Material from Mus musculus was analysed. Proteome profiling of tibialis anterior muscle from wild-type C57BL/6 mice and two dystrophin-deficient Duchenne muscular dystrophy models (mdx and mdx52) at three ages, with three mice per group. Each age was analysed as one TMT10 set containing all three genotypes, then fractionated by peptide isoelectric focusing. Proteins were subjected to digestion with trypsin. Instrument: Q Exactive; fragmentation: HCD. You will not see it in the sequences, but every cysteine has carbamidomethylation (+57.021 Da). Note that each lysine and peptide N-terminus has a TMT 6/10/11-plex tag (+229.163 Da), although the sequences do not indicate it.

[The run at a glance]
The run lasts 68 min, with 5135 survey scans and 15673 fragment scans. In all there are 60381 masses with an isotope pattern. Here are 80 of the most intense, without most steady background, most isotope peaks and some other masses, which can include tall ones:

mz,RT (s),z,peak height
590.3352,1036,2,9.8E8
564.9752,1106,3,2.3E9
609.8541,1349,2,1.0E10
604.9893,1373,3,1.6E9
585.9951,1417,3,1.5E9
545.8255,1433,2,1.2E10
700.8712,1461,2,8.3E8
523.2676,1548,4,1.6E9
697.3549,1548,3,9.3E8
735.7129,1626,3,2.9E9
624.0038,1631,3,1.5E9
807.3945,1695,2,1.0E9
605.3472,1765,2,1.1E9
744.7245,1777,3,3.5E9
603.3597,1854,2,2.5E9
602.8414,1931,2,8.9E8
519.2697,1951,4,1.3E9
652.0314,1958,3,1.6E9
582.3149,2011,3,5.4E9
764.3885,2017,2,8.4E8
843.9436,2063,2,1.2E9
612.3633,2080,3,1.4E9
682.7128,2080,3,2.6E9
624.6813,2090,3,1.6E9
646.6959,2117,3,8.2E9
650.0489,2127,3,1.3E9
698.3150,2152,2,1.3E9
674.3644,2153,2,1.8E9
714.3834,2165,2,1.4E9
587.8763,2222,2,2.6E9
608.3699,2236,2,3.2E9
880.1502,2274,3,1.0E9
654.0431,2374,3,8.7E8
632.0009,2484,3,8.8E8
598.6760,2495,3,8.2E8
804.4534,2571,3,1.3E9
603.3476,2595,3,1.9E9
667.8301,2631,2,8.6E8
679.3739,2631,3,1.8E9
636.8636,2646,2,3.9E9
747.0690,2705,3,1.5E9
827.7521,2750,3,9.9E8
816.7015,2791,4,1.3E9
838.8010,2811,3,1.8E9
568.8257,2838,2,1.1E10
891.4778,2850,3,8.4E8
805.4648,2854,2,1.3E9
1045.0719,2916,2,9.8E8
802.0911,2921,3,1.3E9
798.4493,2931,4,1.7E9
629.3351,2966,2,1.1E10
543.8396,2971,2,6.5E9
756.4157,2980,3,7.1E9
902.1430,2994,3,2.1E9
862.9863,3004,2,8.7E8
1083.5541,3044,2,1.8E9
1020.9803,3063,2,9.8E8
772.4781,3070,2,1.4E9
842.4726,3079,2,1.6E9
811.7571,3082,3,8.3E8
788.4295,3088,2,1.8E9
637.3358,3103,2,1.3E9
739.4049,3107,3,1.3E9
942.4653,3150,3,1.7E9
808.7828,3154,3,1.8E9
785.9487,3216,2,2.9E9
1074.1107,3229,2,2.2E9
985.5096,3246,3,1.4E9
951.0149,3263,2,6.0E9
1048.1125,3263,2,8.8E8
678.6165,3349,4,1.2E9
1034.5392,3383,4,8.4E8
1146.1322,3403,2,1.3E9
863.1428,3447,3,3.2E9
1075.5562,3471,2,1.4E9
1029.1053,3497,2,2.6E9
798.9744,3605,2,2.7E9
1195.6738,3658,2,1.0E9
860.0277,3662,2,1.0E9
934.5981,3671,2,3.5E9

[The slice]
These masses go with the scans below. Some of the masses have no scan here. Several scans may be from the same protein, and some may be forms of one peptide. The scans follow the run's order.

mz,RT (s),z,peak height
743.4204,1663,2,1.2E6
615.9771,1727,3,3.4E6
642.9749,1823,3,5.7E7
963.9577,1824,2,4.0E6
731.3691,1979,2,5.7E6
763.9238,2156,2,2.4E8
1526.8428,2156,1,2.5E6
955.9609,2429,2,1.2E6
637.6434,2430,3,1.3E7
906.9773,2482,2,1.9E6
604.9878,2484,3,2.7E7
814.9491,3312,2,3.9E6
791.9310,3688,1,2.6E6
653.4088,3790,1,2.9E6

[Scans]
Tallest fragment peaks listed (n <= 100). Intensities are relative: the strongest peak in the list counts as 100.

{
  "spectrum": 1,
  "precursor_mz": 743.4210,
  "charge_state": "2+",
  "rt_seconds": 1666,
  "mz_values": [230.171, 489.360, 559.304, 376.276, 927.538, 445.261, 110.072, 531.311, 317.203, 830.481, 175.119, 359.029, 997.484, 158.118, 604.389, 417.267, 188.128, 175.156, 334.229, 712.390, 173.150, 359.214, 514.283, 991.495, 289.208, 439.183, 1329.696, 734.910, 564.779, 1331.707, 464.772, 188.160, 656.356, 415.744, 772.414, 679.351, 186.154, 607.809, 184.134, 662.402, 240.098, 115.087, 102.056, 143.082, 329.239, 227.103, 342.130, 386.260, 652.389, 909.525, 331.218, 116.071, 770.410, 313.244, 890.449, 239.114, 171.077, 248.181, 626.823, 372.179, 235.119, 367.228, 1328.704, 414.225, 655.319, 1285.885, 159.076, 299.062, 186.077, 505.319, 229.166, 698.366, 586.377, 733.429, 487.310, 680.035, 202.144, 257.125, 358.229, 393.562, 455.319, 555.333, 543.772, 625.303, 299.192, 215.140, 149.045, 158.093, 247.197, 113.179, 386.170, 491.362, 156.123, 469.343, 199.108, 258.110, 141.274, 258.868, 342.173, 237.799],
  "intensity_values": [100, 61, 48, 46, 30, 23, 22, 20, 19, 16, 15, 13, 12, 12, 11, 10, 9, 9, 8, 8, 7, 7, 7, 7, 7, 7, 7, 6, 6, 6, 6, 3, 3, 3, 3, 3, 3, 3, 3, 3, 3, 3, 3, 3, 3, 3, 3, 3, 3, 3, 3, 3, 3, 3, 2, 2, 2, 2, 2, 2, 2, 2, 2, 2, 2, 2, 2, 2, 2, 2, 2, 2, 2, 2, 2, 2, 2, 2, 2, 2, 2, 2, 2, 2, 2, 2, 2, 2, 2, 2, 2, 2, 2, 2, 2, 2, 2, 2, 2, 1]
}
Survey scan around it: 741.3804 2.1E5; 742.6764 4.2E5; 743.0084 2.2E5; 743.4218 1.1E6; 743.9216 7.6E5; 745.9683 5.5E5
Best match: SQNPPEDIK
ID confidence: 99%
Identified fragments: y1 376.276, y2 489.360, y3 604.389, y4 733.429, y5 830.481, y5^2 415.744, y6 927.538, b1 317.203, b2 445.261, b3 559.304, b4 656.356, b7 997.484, y3-H2O 586.377, y6-H2O 909.525, a1 289.208, a2 417.267, a3 531.311, precursor-NH3^2 734.910, internal PE-CO 199.108, internal PE 227.103, internal PED 342.130, internal PPED 439.183, immonium E 102.056, whole tag 230.171

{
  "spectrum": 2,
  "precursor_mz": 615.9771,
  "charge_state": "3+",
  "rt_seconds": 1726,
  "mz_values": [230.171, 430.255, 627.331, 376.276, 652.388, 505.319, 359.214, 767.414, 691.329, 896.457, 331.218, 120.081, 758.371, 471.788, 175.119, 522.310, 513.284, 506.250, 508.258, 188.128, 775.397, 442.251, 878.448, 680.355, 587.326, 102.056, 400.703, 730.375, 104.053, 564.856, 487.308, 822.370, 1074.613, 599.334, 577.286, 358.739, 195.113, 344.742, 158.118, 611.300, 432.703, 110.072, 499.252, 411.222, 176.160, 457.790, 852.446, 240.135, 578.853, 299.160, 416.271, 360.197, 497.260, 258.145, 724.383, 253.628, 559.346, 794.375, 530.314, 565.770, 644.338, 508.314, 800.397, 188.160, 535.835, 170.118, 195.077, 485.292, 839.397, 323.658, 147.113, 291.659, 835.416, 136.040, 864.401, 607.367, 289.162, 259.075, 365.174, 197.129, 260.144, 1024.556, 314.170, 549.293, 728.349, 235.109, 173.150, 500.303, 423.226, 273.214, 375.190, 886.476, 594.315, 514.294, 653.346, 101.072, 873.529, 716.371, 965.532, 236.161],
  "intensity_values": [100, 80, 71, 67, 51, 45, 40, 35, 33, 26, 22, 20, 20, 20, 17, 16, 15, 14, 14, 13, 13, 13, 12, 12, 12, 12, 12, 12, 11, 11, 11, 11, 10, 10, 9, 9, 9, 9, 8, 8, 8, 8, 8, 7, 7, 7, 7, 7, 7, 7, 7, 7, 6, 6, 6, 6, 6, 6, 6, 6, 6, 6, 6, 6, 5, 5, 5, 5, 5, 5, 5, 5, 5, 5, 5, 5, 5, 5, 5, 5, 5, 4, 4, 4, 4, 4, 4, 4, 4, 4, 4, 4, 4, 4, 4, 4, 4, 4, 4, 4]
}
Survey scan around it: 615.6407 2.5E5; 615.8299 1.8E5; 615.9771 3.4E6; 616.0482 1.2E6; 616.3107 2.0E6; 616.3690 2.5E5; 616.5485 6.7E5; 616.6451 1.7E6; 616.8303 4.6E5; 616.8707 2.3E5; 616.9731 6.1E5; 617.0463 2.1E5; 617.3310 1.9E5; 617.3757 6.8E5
Best match: unidentified

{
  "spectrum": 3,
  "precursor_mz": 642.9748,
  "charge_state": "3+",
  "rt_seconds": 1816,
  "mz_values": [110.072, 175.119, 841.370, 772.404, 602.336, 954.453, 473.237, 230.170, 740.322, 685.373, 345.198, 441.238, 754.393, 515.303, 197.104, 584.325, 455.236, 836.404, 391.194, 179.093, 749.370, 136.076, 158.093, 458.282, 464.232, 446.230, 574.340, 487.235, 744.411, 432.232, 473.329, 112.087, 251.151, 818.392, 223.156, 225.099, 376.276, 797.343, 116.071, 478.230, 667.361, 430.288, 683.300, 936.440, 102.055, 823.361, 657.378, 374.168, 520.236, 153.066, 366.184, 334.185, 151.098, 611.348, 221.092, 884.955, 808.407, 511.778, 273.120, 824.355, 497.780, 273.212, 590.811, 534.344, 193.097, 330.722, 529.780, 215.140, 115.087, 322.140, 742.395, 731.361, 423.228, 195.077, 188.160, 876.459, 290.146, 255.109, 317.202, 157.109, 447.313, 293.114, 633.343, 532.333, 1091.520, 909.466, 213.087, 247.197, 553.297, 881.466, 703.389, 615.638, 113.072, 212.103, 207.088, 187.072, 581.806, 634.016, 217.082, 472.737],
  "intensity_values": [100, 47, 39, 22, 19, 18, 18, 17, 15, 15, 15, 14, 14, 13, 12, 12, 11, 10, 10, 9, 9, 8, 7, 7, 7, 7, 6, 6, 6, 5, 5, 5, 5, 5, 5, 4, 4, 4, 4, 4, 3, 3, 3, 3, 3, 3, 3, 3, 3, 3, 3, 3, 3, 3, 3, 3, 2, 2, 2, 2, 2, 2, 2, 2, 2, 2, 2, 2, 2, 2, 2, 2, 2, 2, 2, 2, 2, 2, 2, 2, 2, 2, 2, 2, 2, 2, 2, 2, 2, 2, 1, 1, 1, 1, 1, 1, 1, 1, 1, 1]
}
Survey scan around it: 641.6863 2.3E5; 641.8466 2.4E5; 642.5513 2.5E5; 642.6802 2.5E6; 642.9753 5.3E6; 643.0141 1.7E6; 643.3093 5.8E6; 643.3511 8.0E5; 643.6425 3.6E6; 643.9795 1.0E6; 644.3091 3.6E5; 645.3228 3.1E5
Best match: DLGSM(ox)SHLTGYETDR
ID confidence: 99%
Identified fragments: y1 175.119, y2 290.146, y3 391.194, y4 520.236, y5 683.300, y6 740.322, y7 841.370, y8 954.453, y9 1091.520, b1 345.198, b2 458.282, b3 515.303, b4 602.336, b5 749.370, b6 836.404, b7^2 487.235, y1-H2O 157.109, y1-NH3 158.093, y2-NH3 273.120, y3-NH3 374.168, y7-H2O 823.361, y8-H2O 936.440, b4-H2O 584.325, b5-CH4SO 685.373, b5-H2O 731.361, b6-CH4SO 772.404, b6-H2O 818.392, b7-CH4SO 909.466, b7-H2O^2 478.230, a1 317.202, a2 430.288, a4 574.340, a6 808.407, internal GY-CO 193.097, internal SH-CO 197.104, internal SH-H2O 207.088, internal LT 215.140, internal TD 217.082, internal GY 221.092, internal HL-CO 223.156, internal SH 225.099, internal HL 251.151, internal YE 293.114, internal TGY 322.140, immonium E 102.055, immonium H 110.072, immonium R-NH3 112.087, immonium Y 136.076, whole tag 230.170

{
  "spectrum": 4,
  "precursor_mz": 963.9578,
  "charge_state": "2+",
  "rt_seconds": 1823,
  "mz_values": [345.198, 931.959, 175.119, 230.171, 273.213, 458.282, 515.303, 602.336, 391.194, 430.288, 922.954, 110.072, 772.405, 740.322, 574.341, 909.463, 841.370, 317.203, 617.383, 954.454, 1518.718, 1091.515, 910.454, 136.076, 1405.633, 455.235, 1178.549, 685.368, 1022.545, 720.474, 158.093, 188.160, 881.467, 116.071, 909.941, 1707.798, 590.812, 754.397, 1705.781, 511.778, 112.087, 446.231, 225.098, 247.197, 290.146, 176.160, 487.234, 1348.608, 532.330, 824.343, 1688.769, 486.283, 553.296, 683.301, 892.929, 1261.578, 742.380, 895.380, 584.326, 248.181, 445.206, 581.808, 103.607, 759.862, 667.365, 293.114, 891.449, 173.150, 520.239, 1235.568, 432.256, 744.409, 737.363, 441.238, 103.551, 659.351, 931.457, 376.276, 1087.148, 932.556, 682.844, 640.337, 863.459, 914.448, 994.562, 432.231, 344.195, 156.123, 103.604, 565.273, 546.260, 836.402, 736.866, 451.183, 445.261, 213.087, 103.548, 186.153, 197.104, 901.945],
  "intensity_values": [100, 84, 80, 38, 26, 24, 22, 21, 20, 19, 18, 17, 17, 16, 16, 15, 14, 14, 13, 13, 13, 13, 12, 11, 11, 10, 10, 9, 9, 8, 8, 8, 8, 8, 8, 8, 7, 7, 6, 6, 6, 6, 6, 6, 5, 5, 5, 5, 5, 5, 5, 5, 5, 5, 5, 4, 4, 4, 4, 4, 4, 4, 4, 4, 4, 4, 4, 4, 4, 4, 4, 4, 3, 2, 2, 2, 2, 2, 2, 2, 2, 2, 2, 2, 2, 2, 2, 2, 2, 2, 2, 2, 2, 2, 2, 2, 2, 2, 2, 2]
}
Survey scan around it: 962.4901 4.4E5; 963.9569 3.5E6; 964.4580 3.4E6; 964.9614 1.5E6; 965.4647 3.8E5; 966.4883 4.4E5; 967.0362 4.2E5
The same neutral mass as scan 3, at another charge and at about the same time. Recurring here: scan 3's y2, y3, y4, y5, y6, y7, y8 and y9.
Best match: DLGSM(ox)SHLTGYETDR
ID confidence: 99%
Identified fragments: y1 175.119, y2 290.146, y3 391.194, y4 520.239, y5 683.301, y6 740.322, y7 841.370, y8 954.454, y9 1091.515, y9^2 546.260, y10 1178.549, b1 345.198, b2 458.282, b3 515.303, b4 602.336, b6 836.402, b7^2 487.234, y1-NH3 158.093, y7-NH3 824.343, y11-CH4SO 1261.578, y12-CH4SO 1348.608, y13-CH4SO 1405.633, b4-H2O 584.326, b5-CH4SO 685.368, b6-CH4SO 772.405, b7-CH4SO 909.463, b8-CH4SO 1022.545, b12-H2O 1518.718, b12-H2O^2 759.862, a1 317.203, a2 430.288, a4 574.341, precursor-CH4SO^2 931.959, internal SH-CO 197.104, internal SH 225.098, internal YE 293.114, internal TGYE 451.183, immonium H 110.072, immonium R-NH3 112.087, immonium Y 136.076, whole tag 230.171

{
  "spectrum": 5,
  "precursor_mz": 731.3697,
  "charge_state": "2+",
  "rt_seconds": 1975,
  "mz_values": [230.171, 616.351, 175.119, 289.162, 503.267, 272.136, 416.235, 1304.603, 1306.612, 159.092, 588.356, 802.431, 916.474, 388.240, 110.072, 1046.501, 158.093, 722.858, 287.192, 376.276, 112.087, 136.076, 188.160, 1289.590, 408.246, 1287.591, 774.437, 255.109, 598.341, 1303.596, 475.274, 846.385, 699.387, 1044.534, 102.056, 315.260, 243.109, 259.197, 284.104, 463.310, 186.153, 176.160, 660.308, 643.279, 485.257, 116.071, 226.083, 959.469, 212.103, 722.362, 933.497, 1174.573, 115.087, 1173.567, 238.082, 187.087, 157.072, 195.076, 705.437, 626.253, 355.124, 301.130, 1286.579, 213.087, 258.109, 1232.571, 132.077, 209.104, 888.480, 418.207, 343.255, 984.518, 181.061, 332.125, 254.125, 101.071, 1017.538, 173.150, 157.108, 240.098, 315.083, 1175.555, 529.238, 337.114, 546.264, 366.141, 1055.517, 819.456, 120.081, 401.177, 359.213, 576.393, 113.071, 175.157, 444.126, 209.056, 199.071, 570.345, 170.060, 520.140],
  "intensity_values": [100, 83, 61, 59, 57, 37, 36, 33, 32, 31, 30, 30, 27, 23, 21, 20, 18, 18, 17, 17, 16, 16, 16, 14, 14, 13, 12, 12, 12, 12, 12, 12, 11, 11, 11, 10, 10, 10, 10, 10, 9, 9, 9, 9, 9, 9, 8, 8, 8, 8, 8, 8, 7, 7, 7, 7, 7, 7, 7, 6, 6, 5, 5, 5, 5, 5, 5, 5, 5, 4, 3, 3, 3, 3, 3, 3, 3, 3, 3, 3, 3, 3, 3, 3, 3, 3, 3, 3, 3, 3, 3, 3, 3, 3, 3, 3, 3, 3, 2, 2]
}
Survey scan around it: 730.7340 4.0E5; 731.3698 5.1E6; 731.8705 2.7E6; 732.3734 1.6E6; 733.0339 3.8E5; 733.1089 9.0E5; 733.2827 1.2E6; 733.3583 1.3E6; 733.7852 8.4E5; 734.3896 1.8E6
Best match: GESLWNQENR
ID confidence: 99%
Identified fragments: y1 175.119, y2 289.162, y3 418.207, y4 546.264, y5 660.308, y6 846.385, y7 959.469, y8 1046.501, y9 1175.555, b1 287.192, b2 416.235, b3 503.267, b4 616.351, b5 802.431, b6 916.474, b7 1044.534, b8 1173.567, y1-H2O 157.108, y1-NH3 158.093, y2-NH3 272.136, y3-NH3 401.177, y4-NH3 529.238, y5-NH3 643.279, b3-H2O 485.257, b4-H2O 598.341, a1 259.197, a2 388.240, a3 475.274, a4 588.356, a5 774.437, a6 888.480, precursor-H2O^2 722.362, precursor-NH3^2 722.858, internal QE-H2O 240.098, internal NQ 243.109, internal QE 258.109, internal WN 301.130, immonium Q 101.071, immonium E 102.056, immonium R-NH3 112.087, immonium W 159.092, whole tag 230.171, b8 M+1 1174.573

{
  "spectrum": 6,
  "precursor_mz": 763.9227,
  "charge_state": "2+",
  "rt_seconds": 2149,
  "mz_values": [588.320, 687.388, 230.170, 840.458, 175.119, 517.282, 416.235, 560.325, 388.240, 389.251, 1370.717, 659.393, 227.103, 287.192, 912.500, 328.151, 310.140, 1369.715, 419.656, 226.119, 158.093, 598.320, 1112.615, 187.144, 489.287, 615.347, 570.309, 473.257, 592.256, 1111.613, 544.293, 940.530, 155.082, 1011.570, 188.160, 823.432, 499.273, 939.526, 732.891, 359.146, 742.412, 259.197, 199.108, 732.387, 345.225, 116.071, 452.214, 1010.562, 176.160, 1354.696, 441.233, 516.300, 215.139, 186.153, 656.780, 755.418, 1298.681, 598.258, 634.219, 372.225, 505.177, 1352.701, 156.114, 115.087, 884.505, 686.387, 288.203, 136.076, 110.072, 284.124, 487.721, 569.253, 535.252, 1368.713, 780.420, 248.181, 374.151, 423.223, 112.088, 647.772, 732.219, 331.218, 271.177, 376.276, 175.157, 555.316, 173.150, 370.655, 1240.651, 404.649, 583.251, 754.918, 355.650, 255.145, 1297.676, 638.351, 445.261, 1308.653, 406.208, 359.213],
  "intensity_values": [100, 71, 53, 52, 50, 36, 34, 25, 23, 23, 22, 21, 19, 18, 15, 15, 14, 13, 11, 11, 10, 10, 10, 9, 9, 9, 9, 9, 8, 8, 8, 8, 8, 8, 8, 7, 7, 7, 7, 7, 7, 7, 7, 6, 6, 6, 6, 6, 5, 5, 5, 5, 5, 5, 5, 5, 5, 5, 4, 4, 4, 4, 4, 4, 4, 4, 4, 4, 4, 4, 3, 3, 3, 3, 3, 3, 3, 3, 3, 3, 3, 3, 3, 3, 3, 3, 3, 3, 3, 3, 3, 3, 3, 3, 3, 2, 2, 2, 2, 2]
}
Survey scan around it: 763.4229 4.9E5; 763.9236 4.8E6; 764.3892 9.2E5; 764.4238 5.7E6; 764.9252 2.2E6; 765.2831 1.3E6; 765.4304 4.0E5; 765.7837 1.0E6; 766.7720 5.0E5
Best match: GETAVPGAPETLR
ID confidence: 99%
Identified fragments: y1 175.119, y2 288.203, y3 389.251, y5 615.347, y6 686.387, y8 840.458, y9 939.526, y10 1010.562, y11 1111.613, y12 1240.651, b1 287.192, b2 416.235, b3 517.282, b4 588.320, b5 687.388, b8 912.500, y1-NH3 158.093, y2-NH3 271.177, y3-NH3 372.225, y5-NH3 598.320, y8-NH3 823.432, b3-H2O 499.273, b4-H2O 570.309, a1 259.197, a2 388.240, a3 489.287, a4 560.325, a5 659.393, a8 884.505, precursor-H2O^2 754.918, internal PG 155.082, internal TL-CO 187.144, internal PE-CO 199.108, internal TL 215.139, internal PGA 226.119, internal PE 227.103, internal PET-H2O 310.140, internal PET 328.151, internal PETL 441.233, internal PGAPE 452.214, immonium R-NH3 112.088, whole tag 230.170, precursor-H2O^2 M+1 755.418, y9 M+1 940.530, y11 M+1 1112.615

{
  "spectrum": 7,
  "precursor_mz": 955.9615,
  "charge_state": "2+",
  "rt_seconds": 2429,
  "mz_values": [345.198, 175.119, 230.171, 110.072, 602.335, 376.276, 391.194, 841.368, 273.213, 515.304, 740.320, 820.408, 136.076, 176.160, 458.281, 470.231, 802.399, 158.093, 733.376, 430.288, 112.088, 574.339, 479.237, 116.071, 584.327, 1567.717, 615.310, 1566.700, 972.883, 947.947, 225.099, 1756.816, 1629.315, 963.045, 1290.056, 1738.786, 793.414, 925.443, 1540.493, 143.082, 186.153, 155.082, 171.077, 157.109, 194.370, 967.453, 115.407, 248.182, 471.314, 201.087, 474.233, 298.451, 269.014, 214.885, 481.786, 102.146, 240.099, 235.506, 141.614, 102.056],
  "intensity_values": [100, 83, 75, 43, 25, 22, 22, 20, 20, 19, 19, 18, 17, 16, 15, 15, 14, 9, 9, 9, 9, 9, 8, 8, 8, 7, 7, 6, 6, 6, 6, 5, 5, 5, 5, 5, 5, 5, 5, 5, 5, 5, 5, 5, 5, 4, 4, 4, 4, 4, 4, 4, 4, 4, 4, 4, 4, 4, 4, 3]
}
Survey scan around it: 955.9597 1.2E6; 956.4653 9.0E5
Compared with scan 4, this peptide measures about 15.99 Da lighter. Shared peaks include that scan's b1, b2, b3, b4, y1, y3, y6 and y7. Moved by the same mass, divided by the ion's charge: scan 4's b6 to 820.408, b7^2 to 479.237.
Best match: DLGSMSHLTGYETDR
ID confidence: 99%
Identified fragments: y1 175.119, y3 391.194, y6 740.320, y7 841.368, b1 345.198, b2 458.281, b3 515.304, b4 602.335, b5 733.376, b6 820.408, b7^2 479.237, y1-H2O 157.109, y1-NH3 158.093, b4-H2O 584.327, b6-H2O 802.399, b7-H2O^2 470.231, a2 430.288, a4 574.339, internal SH 225.099, immonium E 102.056, immonium H 110.072, immonium R-NH3 112.088, immonium Y 136.076, whole tag 230.171

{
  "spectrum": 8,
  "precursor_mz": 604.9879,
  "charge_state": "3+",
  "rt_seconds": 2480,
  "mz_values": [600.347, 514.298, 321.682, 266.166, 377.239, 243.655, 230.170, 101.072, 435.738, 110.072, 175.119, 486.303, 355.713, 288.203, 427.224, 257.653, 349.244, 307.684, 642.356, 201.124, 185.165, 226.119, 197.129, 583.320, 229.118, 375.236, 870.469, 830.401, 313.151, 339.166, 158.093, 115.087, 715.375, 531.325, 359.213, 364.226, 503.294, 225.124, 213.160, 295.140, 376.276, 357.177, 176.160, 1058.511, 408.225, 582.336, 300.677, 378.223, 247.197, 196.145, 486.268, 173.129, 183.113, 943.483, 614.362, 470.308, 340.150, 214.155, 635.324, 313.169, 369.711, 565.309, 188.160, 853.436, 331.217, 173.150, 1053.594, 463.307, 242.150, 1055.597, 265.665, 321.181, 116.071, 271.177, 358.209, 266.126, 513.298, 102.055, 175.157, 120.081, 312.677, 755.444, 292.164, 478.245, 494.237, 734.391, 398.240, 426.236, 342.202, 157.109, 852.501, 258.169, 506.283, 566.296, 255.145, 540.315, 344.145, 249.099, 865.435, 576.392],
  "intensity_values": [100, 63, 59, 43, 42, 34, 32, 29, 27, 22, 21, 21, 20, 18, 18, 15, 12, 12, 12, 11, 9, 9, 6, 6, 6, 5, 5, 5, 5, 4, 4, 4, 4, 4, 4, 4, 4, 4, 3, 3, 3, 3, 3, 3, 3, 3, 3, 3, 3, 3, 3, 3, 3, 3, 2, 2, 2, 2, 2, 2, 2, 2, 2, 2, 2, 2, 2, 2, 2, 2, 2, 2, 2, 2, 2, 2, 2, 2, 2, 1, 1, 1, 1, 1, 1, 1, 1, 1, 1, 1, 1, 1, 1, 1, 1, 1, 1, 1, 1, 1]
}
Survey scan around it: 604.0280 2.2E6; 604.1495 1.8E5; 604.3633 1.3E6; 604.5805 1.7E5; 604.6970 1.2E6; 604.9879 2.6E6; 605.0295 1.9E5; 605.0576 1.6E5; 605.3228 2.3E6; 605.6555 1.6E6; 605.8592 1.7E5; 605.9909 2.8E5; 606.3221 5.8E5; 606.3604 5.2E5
Best match: FHQLDIDDPQSIR
ID confidence: 99%
Identified fragments: y1 175.119, y2 288.203, y3 375.236, y4 503.294, y5 600.347, y5^2 300.677, y6 715.375, y7 830.401, y8 943.483, y9 1058.511, b1 377.239, b2 514.298, b2^2 257.653, b3 642.356, b3^2 321.682, b4 755.444, b4^2 378.223, b5 870.469, b5^2 435.738, y1-H2O 157.109, y1-NH3 158.093, y2-NH3 271.177, y3-NH3 358.209, y4-NH3 486.268, y5-H2O 582.336, y5-NH3 583.320, y5-NH3^2 292.164, b3-H2O^2 312.677, b3-NH3^2 313.169, b4-NH3^2 369.711, b5-NH3 853.436, b5-NH3^2 427.224, a1 349.244, a2 486.303, a3 614.362, internal SI-CO 173.129, internal SI-H2O 183.113, internal SI 201.124, internal QL-CO 214.155, internal PQ 226.119, internal LD 229.118, internal QL 242.150, internal HQ 266.126, internal PQS-H2O 295.140, internal PQS 313.151, internal LDI 342.202, internal DID 344.145, internal QLD 357.177, internal PQSI 426.236, internal HQLD 494.237, immonium Q 101.072, immonium H 110.072, immonium F 120.081, whole tag 230.170

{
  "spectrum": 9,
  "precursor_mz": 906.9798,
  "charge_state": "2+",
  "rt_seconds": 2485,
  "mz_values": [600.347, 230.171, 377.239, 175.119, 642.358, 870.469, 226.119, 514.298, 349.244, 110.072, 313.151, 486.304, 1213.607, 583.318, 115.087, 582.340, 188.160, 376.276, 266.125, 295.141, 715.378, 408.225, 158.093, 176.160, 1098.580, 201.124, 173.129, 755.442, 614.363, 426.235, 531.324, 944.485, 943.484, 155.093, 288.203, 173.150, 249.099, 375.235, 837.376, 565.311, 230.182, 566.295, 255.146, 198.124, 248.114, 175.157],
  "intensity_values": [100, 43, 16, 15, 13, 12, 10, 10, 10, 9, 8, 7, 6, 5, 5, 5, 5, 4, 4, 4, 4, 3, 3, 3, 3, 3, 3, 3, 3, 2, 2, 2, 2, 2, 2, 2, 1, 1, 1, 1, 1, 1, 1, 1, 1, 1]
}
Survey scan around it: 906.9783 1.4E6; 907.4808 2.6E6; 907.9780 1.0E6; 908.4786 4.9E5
Same neutral mass as scan 8, in a different charge state and at about the same time. Shared peaks include scan 8's b4, b5, y1, y2, y3, y5, y6 and y8.
Best match: FHQLDIDDPQSIR
ID confidence: 99%
Identified fragments: y1 175.119, y2 288.203, y3 375.235, y5 600.347, y6 715.378, y8 943.484, b1 377.239, b2 514.298, b3 642.358, b4 755.442, b5 870.469, b7 1098.580, b8 1213.607, y1-NH3 158.093, y5-H2O 582.340, y5-NH3 583.318, a1 349.244, a2 486.304, a3 614.363, internal SI-CO 173.129, internal PQ-CO 198.124, internal SI 201.124, internal PQ 226.119, internal HQ 266.125, internal PQS-H2O 295.141, internal PQS 313.151, internal PQSI 426.235, immonium H 110.072, whole tag 230.171, y8 M+1 944.485

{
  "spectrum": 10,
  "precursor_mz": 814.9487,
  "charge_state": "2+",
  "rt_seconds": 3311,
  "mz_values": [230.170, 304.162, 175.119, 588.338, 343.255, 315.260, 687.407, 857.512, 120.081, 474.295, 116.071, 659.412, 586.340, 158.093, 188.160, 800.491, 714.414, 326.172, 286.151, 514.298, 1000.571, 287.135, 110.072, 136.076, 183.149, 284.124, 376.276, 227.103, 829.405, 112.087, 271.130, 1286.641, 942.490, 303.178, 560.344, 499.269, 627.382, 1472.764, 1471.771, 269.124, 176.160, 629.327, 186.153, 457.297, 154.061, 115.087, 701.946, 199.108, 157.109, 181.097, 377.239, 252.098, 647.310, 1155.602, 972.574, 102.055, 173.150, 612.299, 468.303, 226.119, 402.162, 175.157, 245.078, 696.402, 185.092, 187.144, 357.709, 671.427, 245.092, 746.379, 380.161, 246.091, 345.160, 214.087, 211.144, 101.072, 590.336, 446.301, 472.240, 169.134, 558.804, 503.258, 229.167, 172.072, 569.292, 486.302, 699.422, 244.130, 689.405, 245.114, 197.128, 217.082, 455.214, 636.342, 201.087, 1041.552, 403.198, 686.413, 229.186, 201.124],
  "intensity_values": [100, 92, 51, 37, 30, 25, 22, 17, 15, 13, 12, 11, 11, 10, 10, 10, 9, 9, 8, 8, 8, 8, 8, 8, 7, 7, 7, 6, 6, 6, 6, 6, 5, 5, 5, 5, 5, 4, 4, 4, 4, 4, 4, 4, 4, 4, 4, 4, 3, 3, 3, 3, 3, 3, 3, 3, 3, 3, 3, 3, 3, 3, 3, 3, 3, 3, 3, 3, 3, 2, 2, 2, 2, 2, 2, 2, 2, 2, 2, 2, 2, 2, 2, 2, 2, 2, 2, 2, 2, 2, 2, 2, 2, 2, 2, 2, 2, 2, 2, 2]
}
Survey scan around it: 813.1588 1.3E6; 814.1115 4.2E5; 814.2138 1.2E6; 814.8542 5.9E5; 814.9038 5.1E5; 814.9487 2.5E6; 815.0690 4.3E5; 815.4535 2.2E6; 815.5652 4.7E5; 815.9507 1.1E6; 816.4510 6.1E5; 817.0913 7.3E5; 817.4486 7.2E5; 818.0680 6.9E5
Best match: IMNVIGE(me)PIDER
ID confidence: 90%
Identified fragments: y1 175.119, y2 304.162, y5 629.327, y7 829.405, y8 942.490, y9 1041.552, y10 1155.602, y11 1286.641, b1 343.255, b2 474.295, b3 588.338, b4 687.407, b5 800.491, b6 857.512, b7 1000.571, y1-H2O 157.109, y1-NH3 158.093, y2-H2O 286.151, y2-NH3 287.135, y3-NH3 402.162, y5-NH3 612.299, a1 315.260, a2 446.301, a3 560.344, a4 659.412, a7 972.574, internal PI-CO 183.149, internal GE(me) 201.087, internal PI 211.144, internal DE-CO 217.082, internal DE 245.078, internal MN 246.091, internal PID 326.172, internal MNV 345.160, internal PIDE 455.214, immonium E 102.055, immonium R-NH3 112.087, whole tag 230.170

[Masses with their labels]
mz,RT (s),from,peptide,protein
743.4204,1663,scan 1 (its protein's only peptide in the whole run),SQNPPEDIK,Sec31b (rests on one peptide)
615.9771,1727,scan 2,unlabelled,-
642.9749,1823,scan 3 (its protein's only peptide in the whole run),DLGSM(ox)SHLTGYETDR,Coq6 (rests on one peptide)
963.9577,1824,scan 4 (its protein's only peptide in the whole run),DLGSM(ox)SHLTGYETDR,Coq6 (rests on one peptide)
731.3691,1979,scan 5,GESLWNQENR,Pgam2
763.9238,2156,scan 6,GETAVPGAPETLR,Pgp
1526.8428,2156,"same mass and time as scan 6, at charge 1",GETAVPGAPETLR,Pgp
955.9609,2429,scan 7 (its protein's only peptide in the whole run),DLGSMSHLTGYETDR,Coq6 (rests on one peptide)
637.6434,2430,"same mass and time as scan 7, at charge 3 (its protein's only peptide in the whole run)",DLGSMSHLTGYETDR,Coq6 (rests on one peptide)
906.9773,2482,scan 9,FHQLDIDDPQSIR,Cbr3
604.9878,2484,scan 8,FHQLDIDDPQSIR,Cbr3
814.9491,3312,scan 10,IMNVIGE(me)PIDER,Atp5f1b
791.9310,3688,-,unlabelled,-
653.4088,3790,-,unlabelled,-